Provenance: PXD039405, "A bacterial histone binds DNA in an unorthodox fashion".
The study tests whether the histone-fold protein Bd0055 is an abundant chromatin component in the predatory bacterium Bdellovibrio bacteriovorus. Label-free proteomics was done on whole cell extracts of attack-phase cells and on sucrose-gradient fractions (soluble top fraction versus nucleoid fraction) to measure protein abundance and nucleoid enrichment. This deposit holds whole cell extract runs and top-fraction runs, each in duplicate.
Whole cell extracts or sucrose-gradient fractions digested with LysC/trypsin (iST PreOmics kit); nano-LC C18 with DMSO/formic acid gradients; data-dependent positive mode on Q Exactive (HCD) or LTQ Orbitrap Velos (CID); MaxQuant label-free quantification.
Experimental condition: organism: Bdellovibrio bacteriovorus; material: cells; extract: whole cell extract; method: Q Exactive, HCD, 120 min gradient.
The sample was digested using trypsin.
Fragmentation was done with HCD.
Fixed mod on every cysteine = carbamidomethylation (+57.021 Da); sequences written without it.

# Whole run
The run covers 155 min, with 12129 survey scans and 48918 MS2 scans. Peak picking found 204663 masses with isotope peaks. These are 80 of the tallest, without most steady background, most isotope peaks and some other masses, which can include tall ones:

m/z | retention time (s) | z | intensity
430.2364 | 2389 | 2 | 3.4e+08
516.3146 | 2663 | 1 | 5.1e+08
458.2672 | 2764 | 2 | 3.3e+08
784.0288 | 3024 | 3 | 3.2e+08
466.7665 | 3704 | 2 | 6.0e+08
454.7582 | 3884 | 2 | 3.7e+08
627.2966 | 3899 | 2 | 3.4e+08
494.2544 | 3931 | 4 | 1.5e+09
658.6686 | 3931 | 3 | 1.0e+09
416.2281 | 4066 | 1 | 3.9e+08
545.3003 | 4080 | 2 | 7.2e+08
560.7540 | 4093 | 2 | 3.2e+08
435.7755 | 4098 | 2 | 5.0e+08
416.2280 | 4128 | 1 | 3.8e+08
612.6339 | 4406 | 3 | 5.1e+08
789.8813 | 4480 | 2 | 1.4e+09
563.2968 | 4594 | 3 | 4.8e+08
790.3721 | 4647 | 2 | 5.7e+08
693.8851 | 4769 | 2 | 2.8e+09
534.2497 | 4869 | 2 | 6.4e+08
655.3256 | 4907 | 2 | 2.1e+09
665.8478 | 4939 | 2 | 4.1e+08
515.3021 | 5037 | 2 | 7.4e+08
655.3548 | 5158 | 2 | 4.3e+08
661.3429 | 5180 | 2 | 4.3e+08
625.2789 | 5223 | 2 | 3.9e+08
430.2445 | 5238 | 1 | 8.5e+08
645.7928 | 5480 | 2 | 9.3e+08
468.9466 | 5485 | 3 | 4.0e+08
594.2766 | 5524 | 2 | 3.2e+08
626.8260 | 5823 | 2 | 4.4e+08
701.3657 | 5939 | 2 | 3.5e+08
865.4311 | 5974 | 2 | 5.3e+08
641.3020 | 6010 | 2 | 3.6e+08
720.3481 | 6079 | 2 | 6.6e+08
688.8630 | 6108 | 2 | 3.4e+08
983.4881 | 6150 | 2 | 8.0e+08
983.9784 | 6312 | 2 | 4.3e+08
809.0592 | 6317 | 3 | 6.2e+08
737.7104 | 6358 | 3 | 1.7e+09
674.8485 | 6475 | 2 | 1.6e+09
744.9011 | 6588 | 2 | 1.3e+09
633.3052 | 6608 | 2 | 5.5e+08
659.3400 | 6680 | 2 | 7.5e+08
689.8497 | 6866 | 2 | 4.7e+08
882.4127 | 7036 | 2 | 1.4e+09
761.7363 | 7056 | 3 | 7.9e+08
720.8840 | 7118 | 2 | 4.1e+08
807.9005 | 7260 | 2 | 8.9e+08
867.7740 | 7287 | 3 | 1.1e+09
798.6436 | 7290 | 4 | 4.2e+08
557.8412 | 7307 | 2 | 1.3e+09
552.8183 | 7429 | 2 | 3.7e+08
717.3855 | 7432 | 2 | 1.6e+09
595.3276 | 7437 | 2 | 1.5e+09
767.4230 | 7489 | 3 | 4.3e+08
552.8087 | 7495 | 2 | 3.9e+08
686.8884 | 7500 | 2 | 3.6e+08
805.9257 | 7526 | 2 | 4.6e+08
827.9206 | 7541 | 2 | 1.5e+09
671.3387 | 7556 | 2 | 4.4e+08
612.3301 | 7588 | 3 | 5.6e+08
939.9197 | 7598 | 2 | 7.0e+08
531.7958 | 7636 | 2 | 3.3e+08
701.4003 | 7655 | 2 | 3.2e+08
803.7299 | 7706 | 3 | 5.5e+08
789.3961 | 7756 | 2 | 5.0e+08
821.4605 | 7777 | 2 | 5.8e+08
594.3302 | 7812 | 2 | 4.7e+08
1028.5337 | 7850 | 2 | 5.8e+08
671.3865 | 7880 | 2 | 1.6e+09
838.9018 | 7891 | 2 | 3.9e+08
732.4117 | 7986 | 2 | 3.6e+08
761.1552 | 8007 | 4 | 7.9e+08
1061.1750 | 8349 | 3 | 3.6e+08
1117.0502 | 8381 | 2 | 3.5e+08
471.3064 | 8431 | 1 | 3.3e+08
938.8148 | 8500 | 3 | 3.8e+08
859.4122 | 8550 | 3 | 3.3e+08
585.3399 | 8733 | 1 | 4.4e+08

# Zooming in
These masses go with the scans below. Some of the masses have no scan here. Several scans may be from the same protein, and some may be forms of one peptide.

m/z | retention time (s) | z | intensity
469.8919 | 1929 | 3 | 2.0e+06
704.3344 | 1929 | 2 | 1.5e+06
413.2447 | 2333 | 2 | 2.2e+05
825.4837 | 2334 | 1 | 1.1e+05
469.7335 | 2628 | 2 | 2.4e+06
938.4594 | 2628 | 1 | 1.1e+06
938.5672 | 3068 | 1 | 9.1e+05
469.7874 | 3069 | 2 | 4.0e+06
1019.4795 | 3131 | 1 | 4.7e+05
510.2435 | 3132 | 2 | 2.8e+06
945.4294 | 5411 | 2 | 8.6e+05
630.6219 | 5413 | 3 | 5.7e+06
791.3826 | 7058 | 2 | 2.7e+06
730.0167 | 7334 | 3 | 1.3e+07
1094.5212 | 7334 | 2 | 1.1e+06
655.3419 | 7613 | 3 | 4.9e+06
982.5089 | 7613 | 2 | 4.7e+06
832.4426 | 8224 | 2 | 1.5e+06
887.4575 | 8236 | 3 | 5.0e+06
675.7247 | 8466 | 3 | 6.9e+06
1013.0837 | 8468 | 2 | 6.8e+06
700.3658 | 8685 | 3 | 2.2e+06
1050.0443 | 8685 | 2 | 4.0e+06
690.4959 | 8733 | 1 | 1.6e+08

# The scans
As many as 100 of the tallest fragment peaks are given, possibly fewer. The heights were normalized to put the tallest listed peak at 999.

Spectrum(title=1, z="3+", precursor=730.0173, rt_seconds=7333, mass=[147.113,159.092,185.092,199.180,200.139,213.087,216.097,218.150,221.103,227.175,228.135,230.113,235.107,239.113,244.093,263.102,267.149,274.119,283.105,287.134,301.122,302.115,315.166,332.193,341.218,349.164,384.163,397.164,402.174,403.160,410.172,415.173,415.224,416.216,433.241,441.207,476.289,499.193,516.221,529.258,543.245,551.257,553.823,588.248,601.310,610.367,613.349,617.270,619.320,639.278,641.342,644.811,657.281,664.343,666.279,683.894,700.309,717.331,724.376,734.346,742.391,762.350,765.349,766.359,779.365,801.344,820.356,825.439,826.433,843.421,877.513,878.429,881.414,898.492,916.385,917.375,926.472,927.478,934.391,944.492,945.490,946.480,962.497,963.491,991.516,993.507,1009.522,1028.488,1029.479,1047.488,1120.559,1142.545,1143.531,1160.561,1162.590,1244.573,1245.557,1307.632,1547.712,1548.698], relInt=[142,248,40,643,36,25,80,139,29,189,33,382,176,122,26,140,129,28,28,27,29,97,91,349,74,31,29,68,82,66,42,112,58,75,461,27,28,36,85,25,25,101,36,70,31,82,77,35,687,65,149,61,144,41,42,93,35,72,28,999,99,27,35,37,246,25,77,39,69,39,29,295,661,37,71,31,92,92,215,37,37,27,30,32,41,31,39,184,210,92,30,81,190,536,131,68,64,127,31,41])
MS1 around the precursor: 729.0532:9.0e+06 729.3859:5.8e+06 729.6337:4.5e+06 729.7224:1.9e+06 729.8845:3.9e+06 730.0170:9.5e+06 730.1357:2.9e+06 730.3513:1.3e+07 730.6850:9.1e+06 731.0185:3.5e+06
Proposed sequence: LLNYHTTTTDFFDWTNAK, 0.99
Source protein: Uncharacterized protein (Bd2680, Q6MJT8)
Annotated peaks:
734.346	y6
619.320	y5
881.414	y7
199.180	a2
1160.561	b10
433.241	y4
332.193	y3
159.092	Imm-W
1029.479	y17-NH3++
227.175	b2
1028.488	y8
235.107	int. DF-CO
641.342	b5
147.113	y1
263.102	int. DF
218.150	y2
1307.632	b11
239.113	int. HT
415.173	int. NYH
742.391	b6
302.115	int. DW
927.478	b8-H2O M+1
926.472	b8-H2O
315.166	y3-NH3
516.221	int. NYHT
402.174	int. YHT
1142.545	b10-H2O
216.097	int. TN
613.349	a5
416.216	y4-NH3
341.218	b3
717.331	y6-NH3
1244.573	y10
403.160	int. DWT
415.224	y4-H2O
410.172	int. DFF
945.490	b8 M+1
944.492	b8
200.139	y2-H2O
765.349	y13-H2O++
228.135	int. LN
1547.712	y13
601.310	y5-H2O
221.103	int. HT-H2O
724.376	b6-H2O
274.119	int. DW-CO
441.207	y7++
287.134	int. TNA

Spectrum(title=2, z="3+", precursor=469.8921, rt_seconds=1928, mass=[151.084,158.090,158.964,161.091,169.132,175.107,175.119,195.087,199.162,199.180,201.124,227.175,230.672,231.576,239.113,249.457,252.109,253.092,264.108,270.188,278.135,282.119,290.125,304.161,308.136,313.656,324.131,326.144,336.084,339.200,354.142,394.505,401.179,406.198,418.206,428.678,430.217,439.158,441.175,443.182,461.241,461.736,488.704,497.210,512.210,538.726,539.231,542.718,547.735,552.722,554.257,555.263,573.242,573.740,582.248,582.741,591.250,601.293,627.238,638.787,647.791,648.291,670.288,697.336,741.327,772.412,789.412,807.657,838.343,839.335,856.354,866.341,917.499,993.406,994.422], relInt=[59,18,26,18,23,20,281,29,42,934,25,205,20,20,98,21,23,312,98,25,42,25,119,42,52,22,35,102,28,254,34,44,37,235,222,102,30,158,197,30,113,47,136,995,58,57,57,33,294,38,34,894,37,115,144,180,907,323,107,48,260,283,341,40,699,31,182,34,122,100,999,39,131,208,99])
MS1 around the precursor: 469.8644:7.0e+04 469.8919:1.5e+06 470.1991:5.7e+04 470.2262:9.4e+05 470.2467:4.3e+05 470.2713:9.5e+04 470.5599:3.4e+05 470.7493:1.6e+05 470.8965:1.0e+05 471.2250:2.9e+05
Proposed sequence: IISTHDADHNER, 0.99
Source protein: Uncharacterized protein (Bd2680, Q6MJT8)
Annotated peaks:
856.354	y7
497.210	y8++
199.180	a2
591.250	y10++
555.263	y4
741.327	y6
670.288	y5
253.092	int. HD
547.735	y9++
648.291	y11++ M+1
175.119	y1
647.791	y11++
418.206	y3
993.406	y8
227.175	b2
441.175	int. STHD
582.741	y10-NH3++
439.158	int. HDAD
582.248	y10-H2O++
838.343	y7-H2O
428.678	y7++
326.144	int. STH
239.113	int. TH
539.231	y9-H2O++ M+1
538.726	y9-H2O++
308.136	int. STH-H2O
638.787	y11-H2O++
394.505	y10+++
304.161	y2
278.135	y4++
401.179	y3-NH3
324.131	int. HDA
354.142	int. THD
201.124	int. IS
252.109	int. HN
158.090	y1-NH3

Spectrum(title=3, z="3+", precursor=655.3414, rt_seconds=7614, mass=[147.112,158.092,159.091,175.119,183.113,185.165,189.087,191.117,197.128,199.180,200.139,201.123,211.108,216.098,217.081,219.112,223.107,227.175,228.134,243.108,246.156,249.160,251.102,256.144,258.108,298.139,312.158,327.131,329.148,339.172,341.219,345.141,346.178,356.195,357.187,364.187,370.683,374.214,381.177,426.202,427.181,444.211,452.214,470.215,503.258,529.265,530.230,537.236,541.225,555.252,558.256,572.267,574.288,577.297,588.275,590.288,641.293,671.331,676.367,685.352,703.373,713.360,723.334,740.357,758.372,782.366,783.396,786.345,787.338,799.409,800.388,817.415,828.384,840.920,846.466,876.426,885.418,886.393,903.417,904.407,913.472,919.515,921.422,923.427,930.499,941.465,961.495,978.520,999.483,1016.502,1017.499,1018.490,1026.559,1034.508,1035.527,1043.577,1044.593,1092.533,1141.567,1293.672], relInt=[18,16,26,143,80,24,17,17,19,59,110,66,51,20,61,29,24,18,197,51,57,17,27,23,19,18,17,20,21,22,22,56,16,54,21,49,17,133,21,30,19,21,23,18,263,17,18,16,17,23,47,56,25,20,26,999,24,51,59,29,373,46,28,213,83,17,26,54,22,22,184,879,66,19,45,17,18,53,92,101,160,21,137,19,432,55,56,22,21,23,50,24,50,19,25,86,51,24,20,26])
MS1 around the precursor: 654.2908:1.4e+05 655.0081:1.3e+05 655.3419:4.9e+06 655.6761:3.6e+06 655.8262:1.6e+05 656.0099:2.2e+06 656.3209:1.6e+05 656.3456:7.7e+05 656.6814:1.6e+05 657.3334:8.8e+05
Proposed sequence: LNQSEVSYLLNLSEQAR, 0.99
Source protein: Uncharacterized protein (Bd2680, Q6MJT8)
Annotated peaks:
590.288	y5
817.415	y7
930.499	y8
703.373	y6
503.258	y4
740.357	b7-H2O
228.134	b2
800.388	y7-NH3
913.472	y8-NH3
175.119	y1
921.422	b8
374.214	y3
200.139	a2
904.407	b8-NH3
903.417	b8-H2O
1043.577	y9
758.372	b7
183.113	int. LS-H2O
201.123	int. LS
217.081	int. SE
199.180	int. LL-CO
246.156	y2
345.141	int. QSE
572.267	b5
356.195	b3
671.331	b6
211.108	b2-NH3
243.108	int. NQ
1017.499	b9-NH3
1026.559	y9-NH3
364.187	int. SYL
426.202	b4-NH3
685.352	y6-H2O
251.102	int. SY
1293.672	y11
223.107	int. SY-CO
1016.502	b9-H2O
341.219	int. LLN
799.409	y7-H2O
444.211	int. QSEV
329.148	int. EQA
357.187	y3-NH3
216.098	int. QS
327.131	int. QSE-H2O
258.108	int. EQ
1034.508	b9
227.175	int. LL
189.087	int. SE-CO
346.178	int. SYL-H2O
158.092	y1-NH3

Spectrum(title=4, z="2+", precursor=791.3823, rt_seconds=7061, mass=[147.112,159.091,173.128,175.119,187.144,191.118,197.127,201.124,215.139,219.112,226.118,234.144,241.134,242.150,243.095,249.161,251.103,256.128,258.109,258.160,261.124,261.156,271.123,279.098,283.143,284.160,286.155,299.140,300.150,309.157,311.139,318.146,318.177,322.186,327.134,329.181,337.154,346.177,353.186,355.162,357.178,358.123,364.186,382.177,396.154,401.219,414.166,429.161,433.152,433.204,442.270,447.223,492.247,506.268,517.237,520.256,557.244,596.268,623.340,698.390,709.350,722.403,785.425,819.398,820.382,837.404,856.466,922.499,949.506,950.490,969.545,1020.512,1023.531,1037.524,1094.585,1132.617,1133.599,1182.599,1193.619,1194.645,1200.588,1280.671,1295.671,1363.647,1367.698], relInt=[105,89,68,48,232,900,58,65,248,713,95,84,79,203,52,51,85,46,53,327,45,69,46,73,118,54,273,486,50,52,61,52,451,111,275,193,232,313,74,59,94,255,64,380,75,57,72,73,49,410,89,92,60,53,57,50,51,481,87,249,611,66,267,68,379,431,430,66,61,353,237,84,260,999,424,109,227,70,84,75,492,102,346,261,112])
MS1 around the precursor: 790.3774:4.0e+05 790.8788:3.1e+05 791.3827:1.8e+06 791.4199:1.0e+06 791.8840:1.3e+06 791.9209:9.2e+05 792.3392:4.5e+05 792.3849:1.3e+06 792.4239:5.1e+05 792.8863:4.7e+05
Proposed sequence: AFYYSIQLYDGNK, 0.99
Source protein: Uncharacterized protein (Bd2680, Q6MJT8)
Annotated peaks:
1037.524	y9
191.118	a2
219.112	b2
709.350	y6
1200.588	y10
299.140	int. YY-CO
596.268	y5
318.177	y3
837.404	y7
433.204	y4
382.177	b3
820.382	y7-NH3
950.490	y8
346.177	y6-H2O++
327.134	int. YY
1363.647	y11
242.150	int. IQ
329.181	int. SIQ
283.143	int. FY-CO
147.112	y1
251.103	int. YS
396.154	int. YYS-H2O
279.098	int. YD
414.166	int. YYS
261.156	y2
819.398	y7-H2O
173.128	int. SI-CO
201.124	int. SI
364.186	int. YSI
311.139	int. FY
492.247	int. YSIQ

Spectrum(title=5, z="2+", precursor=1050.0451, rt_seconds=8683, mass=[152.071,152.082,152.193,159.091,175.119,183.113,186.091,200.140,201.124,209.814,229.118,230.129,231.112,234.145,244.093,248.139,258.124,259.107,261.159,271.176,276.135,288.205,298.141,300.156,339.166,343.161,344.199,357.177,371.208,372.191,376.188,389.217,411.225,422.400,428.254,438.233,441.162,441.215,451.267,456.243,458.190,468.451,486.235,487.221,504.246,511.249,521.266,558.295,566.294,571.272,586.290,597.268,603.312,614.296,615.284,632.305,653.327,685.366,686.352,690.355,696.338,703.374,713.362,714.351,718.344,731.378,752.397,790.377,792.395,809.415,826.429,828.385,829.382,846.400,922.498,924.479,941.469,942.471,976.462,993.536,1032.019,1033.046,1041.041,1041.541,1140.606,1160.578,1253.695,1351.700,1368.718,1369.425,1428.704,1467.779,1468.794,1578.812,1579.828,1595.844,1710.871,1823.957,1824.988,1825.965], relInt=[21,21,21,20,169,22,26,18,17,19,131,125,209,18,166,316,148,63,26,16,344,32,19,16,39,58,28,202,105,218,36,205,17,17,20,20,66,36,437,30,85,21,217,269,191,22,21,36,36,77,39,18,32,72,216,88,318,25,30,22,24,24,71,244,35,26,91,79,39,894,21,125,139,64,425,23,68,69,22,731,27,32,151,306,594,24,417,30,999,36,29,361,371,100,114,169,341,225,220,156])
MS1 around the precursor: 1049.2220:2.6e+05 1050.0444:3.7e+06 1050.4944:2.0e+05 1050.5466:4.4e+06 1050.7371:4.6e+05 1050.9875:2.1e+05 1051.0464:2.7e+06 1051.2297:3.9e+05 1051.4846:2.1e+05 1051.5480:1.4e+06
Proposed sequence: QFLDQVDLFAIGVSDYLR, 0.99
Source protein: Uncharacterized protein (Bd2680, Q6MJT8)
Annotated peaks:
1368.718	y12
809.415	y7
993.536	y9
1140.606	y10
451.267	y3
922.498	y8
1253.695	y11
1468.794	y13 M+1
1467.779	y13
276.135	b2
1710.871	y15
653.327	y5
248.139	a2
1041.541	p-NH3++
487.221	b4-NH3
714.351	b6-NH3
1823.957	y16
372.191	b3-NH3
486.235	b4-H2O
615.284	b5-NH3
389.217	b3
357.177	int. LDQ
504.246	b4
1595.844	y14
175.119	y1
244.093	int. DQ
1041.041	p-H2O++
258.124	b2-H2O
229.118	int. LD
828.385	b7-H2O
1579.828	y14-NH3 M+1
371.208	b3-H2O
1578.812	y14-NH3
752.397	y6
632.305	b5
458.190	int. DQVD
614.296	b5-H2O
713.362	b6-H2O
942.471	b8-H2O M+1
941.469	b8-H2O
846.400	b7
259.107	b2-NH3
343.161	int. DQV
792.395	y7-NH3
376.188	int. FLD
566.294	y4
288.205	y2
1351.700	y12-NH3
456.243	int. LDQV
261.159	int. FL
731.378	b6
703.374	a6
201.124	int. LD-CO
271.176	y2-NH3

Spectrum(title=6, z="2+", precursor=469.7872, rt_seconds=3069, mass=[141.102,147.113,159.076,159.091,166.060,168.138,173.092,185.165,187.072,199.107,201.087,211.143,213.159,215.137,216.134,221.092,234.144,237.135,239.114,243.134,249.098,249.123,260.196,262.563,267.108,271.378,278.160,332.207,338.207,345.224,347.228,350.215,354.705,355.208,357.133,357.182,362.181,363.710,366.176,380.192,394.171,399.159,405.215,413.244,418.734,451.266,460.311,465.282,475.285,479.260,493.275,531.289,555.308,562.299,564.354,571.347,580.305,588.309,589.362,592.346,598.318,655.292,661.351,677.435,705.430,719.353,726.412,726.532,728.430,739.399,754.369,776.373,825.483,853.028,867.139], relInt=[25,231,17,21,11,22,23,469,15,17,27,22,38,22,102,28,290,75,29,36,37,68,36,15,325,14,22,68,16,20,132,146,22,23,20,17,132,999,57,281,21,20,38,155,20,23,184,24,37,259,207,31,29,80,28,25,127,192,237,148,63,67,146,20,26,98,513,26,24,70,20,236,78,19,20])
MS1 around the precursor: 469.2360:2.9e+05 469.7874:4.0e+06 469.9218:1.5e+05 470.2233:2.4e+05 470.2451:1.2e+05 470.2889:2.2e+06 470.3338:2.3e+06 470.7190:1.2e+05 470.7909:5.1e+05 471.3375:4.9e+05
Proposed sequence: LVHEILSK, 0.99
Source protein: Uncharacterized protein (Bd2680, Q6MJT8)
Annotated peaks:
363.710	y6++
726.412	y6
185.165	a2
267.108	int. HE
234.144	y2
380.192	int. HEI
479.260	b4
589.362	y5
147.113	y1
493.275	int. HEIL
460.311	y4
413.244	y7++
592.346	b5
350.215	b3
347.228	y3
362.181	int. HEI-H2O
216.134	y2-H2O
825.483	y7
237.135	int. VH
332.207	b3-H2O
366.176	int. VHE
213.159	b2
249.098	int. HE-H2O
243.134	int. EI
239.114	int. HE-CO
705.430	b6
571.347	y5-H2O
451.266	a4
354.705	y6-H2O++
215.137	int. EI-CO
677.435	a6
Probable co-eluting peptide: YGMGGEAVR (2+), giving b2 221.092, y3 345.224, y5 531.289, y6 588.309, y7 719.353, y8 776.373

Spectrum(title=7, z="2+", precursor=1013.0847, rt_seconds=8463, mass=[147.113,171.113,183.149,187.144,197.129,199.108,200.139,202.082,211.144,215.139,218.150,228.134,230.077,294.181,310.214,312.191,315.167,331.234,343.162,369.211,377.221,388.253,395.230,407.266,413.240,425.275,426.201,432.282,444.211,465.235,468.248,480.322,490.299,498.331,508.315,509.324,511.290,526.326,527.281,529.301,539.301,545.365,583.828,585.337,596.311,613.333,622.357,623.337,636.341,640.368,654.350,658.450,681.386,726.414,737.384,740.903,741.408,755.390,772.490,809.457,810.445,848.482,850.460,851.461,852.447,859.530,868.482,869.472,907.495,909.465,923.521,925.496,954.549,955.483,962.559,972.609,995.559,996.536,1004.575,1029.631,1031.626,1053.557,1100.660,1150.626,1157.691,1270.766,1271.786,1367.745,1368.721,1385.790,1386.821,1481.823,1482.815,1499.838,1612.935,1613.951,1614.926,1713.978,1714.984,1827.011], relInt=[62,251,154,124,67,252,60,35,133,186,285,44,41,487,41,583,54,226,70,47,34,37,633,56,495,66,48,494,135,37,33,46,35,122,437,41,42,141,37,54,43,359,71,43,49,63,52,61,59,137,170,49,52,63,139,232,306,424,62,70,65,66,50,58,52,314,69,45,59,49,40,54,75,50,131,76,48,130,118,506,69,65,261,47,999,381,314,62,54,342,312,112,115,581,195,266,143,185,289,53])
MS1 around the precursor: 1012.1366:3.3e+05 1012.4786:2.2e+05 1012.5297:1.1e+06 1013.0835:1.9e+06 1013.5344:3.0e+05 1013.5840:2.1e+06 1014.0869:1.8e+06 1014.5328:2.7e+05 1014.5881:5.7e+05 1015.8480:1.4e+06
Proposed sequence: TPLTLNDLGAGLSNILTLAK, 0.99
Source protein: Uncharacterized protein (Bd2680, Q6MJT8)
Annotated peaks:
1157.691	y12
395.230	b4-H2O
312.191	b3
1499.838	y15
1029.631	y10
413.240	b4
432.282	y4
294.181	b3-H2O
508.315	b5-H2O
755.390	b7
1270.766	y13
545.365	y5
1385.790	y14
859.530	y8
1714.984	y17 M+1
218.150	y2
1613.951	y16 M+1
1100.660	y11
199.108	b2
171.113	a2
331.234	y3
1612.935	y16
215.139	int. LT
1713.978	y17
654.350	int. PLTLND
183.149	int. PL-CO
526.326	b5
737.384	b7-H2O
640.368	b6
444.211	int. TLND
211.144	int. PL
962.559	y19++
996.536	b10
187.144	int. LT-CO
498.331	a5
1004.575	p-NH3++
1482.815	y15-NH3
1481.823	y15-H2O
972.609	y9
343.162	int. LND
868.482	b8
197.129	int. LT-H2O
848.482	y17-H2O++
425.275	int. PLTL
1053.557	b11
147.113	y1
772.490	y7
623.337	b6-NH3
200.139	y2-H2O
907.495	b9-H2O
851.461	b8-NH3
925.496	b9
315.167	int. LSN
622.357	b6-H2O
850.460	b8-H2O
658.450	y6
228.134	int. LN
230.077	int. ND
202.082	int. SN

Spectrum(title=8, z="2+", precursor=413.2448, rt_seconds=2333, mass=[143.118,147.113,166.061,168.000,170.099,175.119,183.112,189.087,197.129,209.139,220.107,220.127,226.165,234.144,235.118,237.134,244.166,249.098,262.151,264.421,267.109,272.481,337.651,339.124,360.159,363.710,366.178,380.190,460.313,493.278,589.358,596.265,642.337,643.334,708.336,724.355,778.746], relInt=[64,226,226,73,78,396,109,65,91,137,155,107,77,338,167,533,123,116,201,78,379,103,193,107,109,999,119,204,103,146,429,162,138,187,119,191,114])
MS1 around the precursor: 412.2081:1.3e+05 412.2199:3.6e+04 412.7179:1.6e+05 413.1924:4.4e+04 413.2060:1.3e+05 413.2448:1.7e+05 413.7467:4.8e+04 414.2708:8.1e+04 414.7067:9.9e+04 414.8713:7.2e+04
Against scan 6, the neutral mass is about 113.08 Da lighter. The peaks in common include scan 6's y1, y2, y4, y5 and y6++. Shifted by that mass: scan 6's b3 to 237.134 (b2 here), b4 to 366.178 (b3 here).
Proposed sequence: VHEILSK, 0.98
Source protein: Uncharacterized protein (Bd2680, Q6MJT8)
Annotated peaks:
363.710	y6++
237.134	b2
589.358	y5
267.109	int. HE
234.144	y2
147.113	y1
380.190	int. HEI
493.278	int. HEIL
209.139	a2
366.178	b3
249.098	int. HE-H2O
460.313	y4

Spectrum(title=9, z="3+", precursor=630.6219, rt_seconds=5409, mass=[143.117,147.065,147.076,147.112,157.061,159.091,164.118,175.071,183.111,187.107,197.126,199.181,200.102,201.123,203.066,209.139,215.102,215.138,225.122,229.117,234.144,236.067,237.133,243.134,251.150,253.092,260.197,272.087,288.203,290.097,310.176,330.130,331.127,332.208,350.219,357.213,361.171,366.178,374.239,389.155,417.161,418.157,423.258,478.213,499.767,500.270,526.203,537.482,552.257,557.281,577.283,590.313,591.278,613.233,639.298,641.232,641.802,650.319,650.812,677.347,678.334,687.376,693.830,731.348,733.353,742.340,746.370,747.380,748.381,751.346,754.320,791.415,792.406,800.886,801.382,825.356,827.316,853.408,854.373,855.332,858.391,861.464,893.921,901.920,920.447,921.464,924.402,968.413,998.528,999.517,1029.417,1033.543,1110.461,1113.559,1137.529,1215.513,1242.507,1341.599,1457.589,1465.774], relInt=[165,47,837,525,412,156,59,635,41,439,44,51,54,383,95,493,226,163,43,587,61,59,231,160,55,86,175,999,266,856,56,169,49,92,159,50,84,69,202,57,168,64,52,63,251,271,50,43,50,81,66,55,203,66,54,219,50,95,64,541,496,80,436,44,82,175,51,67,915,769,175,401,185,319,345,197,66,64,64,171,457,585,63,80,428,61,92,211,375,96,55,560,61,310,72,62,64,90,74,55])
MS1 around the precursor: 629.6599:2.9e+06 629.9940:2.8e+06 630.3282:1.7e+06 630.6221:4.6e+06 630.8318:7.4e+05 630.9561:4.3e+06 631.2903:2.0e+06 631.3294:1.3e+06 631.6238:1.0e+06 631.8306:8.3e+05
Proposed sequence: SSDVDSWDHLASSENIK, 0.99
Source protein: Uncharacterized protein (Bd2680, Q6MJT8)
Annotated peaks:
272.087	b3-H2O
748.381	y7
290.097	b3
147.076	a2
751.346	y13++
175.071	b2
861.464	y8
677.347	y6
147.112	y1
858.391	y15++
187.107	int. DV-CO
693.830	y12++
157.061	b2-H2O
998.528	y9
801.382	y14++ M+1
800.886	y14++
1113.559	y10
500.270	y9++ M+1
499.767	y9++
215.102	int. DV
374.239	y3
742.340	y13-H2O++
260.197	y2
330.130	int. DVD
417.161	int. SDVD
159.091	Imm-W
203.066	int. SD
650.319	y11++
253.092	int. DH
557.281	y10++
901.920	y16++
366.178	y7-NH3++
418.157	int. SSEN
251.150	int. HL
590.313	y5
641.802	y11-NH3++
357.213	y3-NH3
526.203	int. SWDH
552.257	int. WDHL
331.127	int. SEN
731.348	y7-NH3

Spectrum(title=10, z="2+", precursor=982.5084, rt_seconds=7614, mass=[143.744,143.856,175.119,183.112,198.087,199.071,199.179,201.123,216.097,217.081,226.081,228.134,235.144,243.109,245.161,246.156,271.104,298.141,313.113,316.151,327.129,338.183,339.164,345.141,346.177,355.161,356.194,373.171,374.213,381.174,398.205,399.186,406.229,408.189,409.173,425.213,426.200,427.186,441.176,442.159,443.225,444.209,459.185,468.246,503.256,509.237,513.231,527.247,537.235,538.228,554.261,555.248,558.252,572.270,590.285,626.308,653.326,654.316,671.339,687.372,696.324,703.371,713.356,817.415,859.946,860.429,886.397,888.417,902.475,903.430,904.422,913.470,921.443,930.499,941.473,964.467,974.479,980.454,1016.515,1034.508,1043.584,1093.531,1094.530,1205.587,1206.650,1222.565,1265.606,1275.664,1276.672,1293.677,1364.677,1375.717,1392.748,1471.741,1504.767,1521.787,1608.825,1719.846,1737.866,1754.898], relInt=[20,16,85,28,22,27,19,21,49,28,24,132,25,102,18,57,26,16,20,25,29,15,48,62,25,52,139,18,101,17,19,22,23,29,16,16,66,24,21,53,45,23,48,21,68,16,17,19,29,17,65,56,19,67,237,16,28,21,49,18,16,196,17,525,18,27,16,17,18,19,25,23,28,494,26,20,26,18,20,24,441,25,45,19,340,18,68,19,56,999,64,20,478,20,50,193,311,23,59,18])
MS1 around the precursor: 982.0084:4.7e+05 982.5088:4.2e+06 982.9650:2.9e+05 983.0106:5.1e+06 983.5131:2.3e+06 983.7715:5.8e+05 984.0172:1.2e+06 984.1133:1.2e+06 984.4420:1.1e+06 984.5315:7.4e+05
Same neutral mass as scan 3, at another charge and at about the same time. Recurring here: that scan's y3, y4, y5, y6, y7, y8, y9 and y11.
Proposed sequence: LNQSEVSYLLNLSEQAR, 0.99
Source protein: Uncharacterized protein (Bd2680, Q6MJT8)
Annotated peaks:
1293.677	y11
817.415	y7
930.499	y8
1392.748	y12
1043.584	y9
1206.650	y10
1608.825	y14
590.285	y5
703.371	y6
1521.787	y13
356.194	b3
228.134	b2
243.109	int. NQ
374.213	y3
175.119	y1
503.256	y4
572.270	b5
426.200	b4-NH3
554.261	b5-H2O
345.141	int. QSE
246.156	y2
555.248	b5-NH3
1504.767	y13-NH3
216.097	int. QS
671.339	b6
459.185	int. NQSE
339.164	b3-NH3
443.225	b4
327.129	int. QSE-H2O
183.112	int. LS-H2O
217.081	int. SE
653.326	b6-H2O
199.071	int. SE-H2O
860.429	y15-NH3++
316.151	int. SEV
1034.508	b9
913.470	y8-NH3
1719.846	y15-NH3
444.209	int. QSEV
198.087	int. QS-H2O
654.316	b6-NH3
201.123	int. LS
1375.717	y12-NH3
1016.515	b9-H2O
903.430	b8-H2O
1275.664	y11-H2O
859.946	y15-H2O++
425.213	b4-H2O
298.141	int. SEV-H2O
338.183	b3-H2O

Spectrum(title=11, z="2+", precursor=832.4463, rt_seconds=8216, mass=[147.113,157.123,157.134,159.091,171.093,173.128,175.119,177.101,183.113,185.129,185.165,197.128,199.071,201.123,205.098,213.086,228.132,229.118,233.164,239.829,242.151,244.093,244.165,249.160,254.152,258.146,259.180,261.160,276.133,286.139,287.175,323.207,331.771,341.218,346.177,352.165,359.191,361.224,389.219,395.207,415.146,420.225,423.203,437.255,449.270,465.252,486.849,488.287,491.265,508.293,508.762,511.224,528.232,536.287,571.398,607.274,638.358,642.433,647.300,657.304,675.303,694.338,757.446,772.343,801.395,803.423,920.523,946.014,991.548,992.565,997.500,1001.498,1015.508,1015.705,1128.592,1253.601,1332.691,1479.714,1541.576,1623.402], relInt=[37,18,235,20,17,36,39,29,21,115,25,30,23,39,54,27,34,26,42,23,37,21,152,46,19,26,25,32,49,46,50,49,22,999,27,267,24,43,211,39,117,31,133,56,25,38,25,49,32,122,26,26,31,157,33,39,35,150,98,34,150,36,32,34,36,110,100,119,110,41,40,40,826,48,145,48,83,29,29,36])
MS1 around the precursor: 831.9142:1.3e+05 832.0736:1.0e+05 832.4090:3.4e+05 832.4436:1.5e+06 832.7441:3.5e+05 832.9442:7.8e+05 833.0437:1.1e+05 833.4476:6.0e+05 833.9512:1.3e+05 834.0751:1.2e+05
Proposed sequence: AIFGFIPDSDLFPPK, 0.90
Source protein: Uncharacterized protein (Bd2680, Q6MJT8)
Annotated peaks:
341.218	y3
1015.508	y9
352.165	int. FGF
157.134	a2
389.219	b4
536.287	b5
244.165	y2
1128.592	y10
508.293	a5
415.146	int. PDSD
185.129	b2
803.423	y7
1332.691	y12
205.098	int. FG
323.207	y3-H2O
488.287	y4
361.224	a4
233.164	int. IF-CO
997.500	y9-H2O
201.123	int. DL-CO
465.252	int. IFGF
147.113	y1
261.160	int. IF
528.232	int. PDSDL
177.101	int. FG-CO
213.086	int. PD
229.118	int. DL

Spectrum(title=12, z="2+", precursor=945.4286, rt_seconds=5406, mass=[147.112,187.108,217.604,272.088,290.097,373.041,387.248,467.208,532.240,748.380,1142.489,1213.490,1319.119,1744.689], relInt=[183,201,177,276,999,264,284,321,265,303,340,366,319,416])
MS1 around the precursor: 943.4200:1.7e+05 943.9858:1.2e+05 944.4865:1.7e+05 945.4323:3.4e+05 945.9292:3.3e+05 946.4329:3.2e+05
Same neutral mass as scan 9, in a different charge state and at about the same time. The peaks in common include scan 9's b3, y1 and y7.
Proposed sequence: SSDVDSWDHLASSENIK, 0.90
Source protein: Uncharacterized protein (Bd2680, Q6MJT8)
Annotated peaks:
290.097	b3
1213.490	b11
1142.489	b10
748.380	y7
272.088	b3-H2O
147.112	y1

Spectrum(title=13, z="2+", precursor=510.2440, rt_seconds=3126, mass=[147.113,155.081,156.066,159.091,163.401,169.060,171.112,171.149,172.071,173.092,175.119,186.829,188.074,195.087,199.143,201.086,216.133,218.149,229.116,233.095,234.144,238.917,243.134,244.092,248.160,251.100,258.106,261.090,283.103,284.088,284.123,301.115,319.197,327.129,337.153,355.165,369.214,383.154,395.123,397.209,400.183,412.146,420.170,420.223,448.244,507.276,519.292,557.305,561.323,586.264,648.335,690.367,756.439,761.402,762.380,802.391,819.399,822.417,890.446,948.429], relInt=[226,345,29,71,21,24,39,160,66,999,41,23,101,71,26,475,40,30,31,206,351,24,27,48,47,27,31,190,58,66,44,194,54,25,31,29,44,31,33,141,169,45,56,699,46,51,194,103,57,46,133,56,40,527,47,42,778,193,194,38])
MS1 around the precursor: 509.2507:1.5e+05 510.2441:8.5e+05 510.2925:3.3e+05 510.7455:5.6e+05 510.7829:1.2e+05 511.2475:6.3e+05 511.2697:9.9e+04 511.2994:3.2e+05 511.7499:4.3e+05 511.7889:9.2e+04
Proposed sequence: AEGNEVWSK, 0.99
Source protein: Uncharacterized protein (Bd2680, Q6MJT8)
Annotated peaks:
173.092	a2
819.399	y7
420.223	y3
201.086	b2
234.144	y2
147.113	y1
519.292	y4
301.115	int. EGN
400.183	int. GNEV
648.335	y5
159.091	Imm-W
172.071	int. GN
283.103	int. EGN-H2O
244.092	int. NE
762.380	y6
216.133	y2-H2O
258.106	b3
229.116	int. EV

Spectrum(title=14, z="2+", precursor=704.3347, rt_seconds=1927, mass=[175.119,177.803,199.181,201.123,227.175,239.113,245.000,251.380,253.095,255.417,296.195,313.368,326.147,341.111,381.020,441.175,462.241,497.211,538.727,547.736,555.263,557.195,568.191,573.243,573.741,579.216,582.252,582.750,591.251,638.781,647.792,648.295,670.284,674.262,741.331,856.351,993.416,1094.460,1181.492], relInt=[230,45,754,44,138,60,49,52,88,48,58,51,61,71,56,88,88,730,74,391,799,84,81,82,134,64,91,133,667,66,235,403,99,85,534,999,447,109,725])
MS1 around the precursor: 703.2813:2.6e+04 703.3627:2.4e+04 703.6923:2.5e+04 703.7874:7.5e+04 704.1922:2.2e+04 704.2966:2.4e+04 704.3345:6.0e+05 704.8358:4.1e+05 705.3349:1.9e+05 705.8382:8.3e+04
Same neutral mass as scan 2, at another charge and at about the same time. Shared peaks include that scan's y5, y6, y7, y8, y8++, y9++, y10++ and y11++.
Proposed sequence: IISTHDADHNER, 0.99
Source protein: Uncharacterized protein (Bd2680, Q6MJT8)
Annotated peaks:
856.351	y7
555.263	y4
199.181	a2
497.211	y8++
1181.492	y10
591.251	y10++
741.331	y6
993.416	y8
547.736	y9++
647.792	y11++
175.119	y1
227.175	b2
1094.460	y9
670.284	y5
582.252	y10-H2O++
253.095	int. HD
441.175	int. STHD
538.727	y9-H2O++
638.781	y11-H2O++
326.147	int. STH
239.113	int. TH
296.195	b3-H2O
201.123	int. IS

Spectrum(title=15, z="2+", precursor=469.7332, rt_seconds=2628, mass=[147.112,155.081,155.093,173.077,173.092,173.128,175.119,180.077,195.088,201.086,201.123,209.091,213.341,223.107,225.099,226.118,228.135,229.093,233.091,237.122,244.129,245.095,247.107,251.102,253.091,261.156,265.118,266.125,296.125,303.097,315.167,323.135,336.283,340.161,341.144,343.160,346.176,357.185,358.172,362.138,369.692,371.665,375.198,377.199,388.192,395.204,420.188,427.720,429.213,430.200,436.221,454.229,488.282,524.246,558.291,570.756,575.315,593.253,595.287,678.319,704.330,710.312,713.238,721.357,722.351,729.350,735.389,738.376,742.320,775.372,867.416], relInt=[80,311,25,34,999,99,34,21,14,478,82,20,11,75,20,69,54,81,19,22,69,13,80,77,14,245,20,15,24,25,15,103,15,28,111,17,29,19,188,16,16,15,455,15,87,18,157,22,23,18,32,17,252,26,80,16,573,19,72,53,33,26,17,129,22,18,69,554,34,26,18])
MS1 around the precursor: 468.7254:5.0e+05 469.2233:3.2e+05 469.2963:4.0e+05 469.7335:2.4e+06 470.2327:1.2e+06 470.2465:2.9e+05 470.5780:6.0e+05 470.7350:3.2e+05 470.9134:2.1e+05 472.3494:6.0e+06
Proposed sequence: AEYSINNK, 0.99
Source protein: Uncharacterized protein (Bd2680, Q6MJT8)
Annotated peaks:
173.092	a2
575.315	y5
738.376	y6
201.086	b2
375.198	y3
488.282	y4
261.156	y2
358.172	y3-NH3
721.357	y6-NH3
173.128	int. SI-CO
201.123	int. SI
229.093	int. NN
147.112	y1
558.291	y5-NH3
251.102	int. YS
223.107	int. YS-CO
244.129	y2-NH3
228.135	int. IN
357.185	y3-H2O
233.091	int. YS-H2O
867.416	y7
369.692	y6++
315.167	int. SIN

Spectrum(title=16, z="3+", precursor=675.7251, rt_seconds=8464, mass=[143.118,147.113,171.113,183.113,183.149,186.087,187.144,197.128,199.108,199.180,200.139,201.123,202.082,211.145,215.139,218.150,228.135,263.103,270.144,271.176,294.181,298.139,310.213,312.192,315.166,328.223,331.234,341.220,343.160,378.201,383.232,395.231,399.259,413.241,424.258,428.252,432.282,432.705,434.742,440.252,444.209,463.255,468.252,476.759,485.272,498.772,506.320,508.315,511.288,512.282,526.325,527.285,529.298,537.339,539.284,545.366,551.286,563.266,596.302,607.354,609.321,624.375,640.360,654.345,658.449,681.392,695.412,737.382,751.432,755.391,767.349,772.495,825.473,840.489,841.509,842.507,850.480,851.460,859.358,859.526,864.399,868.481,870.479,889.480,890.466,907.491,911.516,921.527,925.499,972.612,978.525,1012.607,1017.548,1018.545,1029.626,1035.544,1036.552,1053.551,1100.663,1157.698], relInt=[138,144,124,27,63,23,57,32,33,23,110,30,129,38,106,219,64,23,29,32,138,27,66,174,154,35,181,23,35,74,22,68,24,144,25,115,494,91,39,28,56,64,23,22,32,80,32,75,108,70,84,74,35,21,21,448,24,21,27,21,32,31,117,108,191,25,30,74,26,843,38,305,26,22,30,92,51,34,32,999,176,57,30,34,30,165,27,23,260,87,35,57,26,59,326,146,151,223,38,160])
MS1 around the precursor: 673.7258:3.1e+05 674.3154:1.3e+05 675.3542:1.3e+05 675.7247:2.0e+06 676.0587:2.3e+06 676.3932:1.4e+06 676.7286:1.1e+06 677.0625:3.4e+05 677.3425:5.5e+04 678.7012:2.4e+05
Same neutral mass as scan 7, in a different charge state and at about the same time. The peaks in common include scan 7's y5, y6, y7, y8, y9, y10, y11 and y12.
Proposed sequence: TPLTLNDLGAGLSNILTLAK, 0.98
Source protein: Uncharacterized protein (Bd2680, Q6MJT8)
Annotated peaks:
859.526	y8
755.391	b7
432.282	y4
545.366	y5
1029.626	y10
772.495	y7
925.499	b9
1053.551	b11
218.150	y2
658.449	y6
331.234	y3
312.192	b3
907.491	b9-H2O
1157.698	y12
315.166	int. LSN
1036.552	b11-H2O M+1
1035.544	b11-H2O
147.113	y1
413.241	b4
294.181	b3-H2O
202.082	int. SN
171.113	a2
640.360	b6
428.252	int. LSNI
200.139	y2-H2O
654.345	int. PLTLND
215.139	int. LT
842.507	y8-NH3
972.612	y9
526.325	b5
508.315	b5-H2O
737.382	b7-H2O
395.231	b4-H2O
310.213	int. LTL-H2O
228.135	int. LN
183.149	int. PL-CO
187.144	int. LT-CO
1012.607	y10-NH3
868.481	b8
444.209	int. TLND
850.480	b8-H2O
1100.663	y11
211.145	int. PL
328.223	int. LTL
343.160	int. LND
978.525	b10-H2O
851.460	b8-NH3
199.108	b2
506.320	y10-H2O++
197.128	int. LT-H2O
841.509	y8-H2O
201.123	y2-NH3
399.259	int. LTLA
186.087	int. GAG
341.220	int. NIL

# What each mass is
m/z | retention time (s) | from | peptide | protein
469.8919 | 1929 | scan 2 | IISTHDADHNER | Uncharacterized protein (Q6MJT8)
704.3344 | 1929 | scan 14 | IISTHDADHNER | Uncharacterized protein (Q6MJT8)
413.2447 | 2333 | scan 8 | VHEILSK | Uncharacterized protein (Q6MJT8)
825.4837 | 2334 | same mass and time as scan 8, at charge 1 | VHEILSK | Uncharacterized protein (Q6MJT8)
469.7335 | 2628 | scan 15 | AEYSINNK | Uncharacterized protein (Q6MJT8)
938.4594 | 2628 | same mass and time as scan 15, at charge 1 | AEYSINNK | Uncharacterized protein (Q6MJT8)
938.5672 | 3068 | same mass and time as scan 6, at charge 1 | LVHEILSK | Uncharacterized protein (Q6MJT8)
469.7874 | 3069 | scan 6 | LVHEILSK | Uncharacterized protein (Q6MJT8)
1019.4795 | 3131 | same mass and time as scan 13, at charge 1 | AEGNEVWSK | Uncharacterized protein (Q6MJT8)
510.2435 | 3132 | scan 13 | AEGNEVWSK | Uncharacterized protein (Q6MJT8)
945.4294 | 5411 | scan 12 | SSDVDSWDHLASSENIK | Uncharacterized protein (Q6MJT8)
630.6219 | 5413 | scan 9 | SSDVDSWDHLASSENIK | Uncharacterized protein (Q6MJT8)
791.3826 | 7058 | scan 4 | AFYYSIQLYDGNK | Uncharacterized protein (Q6MJT8)
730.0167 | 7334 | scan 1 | LLNYHTTTTDFFDWTNAK | Uncharacterized protein (Q6MJT8)
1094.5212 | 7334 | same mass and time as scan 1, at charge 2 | LLNYHTTTTDFFDWTNAK | Uncharacterized protein (Q6MJT8)
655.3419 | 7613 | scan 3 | LNQSEVSYLLNLSEQAR | Uncharacterized protein (Q6MJT8)
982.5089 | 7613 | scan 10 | LNQSEVSYLLNLSEQAR | Uncharacterized protein (Q6MJT8)
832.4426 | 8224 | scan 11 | AIFGFIPDSDLFPPK | Uncharacterized protein (Q6MJT8)
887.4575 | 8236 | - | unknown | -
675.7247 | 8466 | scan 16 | TPLTLNDLGAGLSNILTLAK | Uncharacterized protein (Q6MJT8)
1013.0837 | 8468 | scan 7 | TPLTLNDLGAGLSNILTLAK | Uncharacterized protein (Q6MJT8)
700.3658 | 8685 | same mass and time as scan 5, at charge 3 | QFLDQVDLFAIGVSDYLR | Uncharacterized protein (Q6MJT8)
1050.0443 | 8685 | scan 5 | QFLDQVDLFAIGVSDYLR | Uncharacterized protein (Q6MJT8)
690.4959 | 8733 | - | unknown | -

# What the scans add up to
- Scans 1, 2, 3, 4, 5, 6, 7, 8, 9, 10, 11, 12, 13, 14, 15 and 16: 12 peptides of Uncharacterized protein (Bd2680, Q6MJT8). These scans cover residues 12-37, 42-54, 112-126, 160-167, 173-192, 270-281, 297-304, 360-376 and 382-417 of its 1572 residues.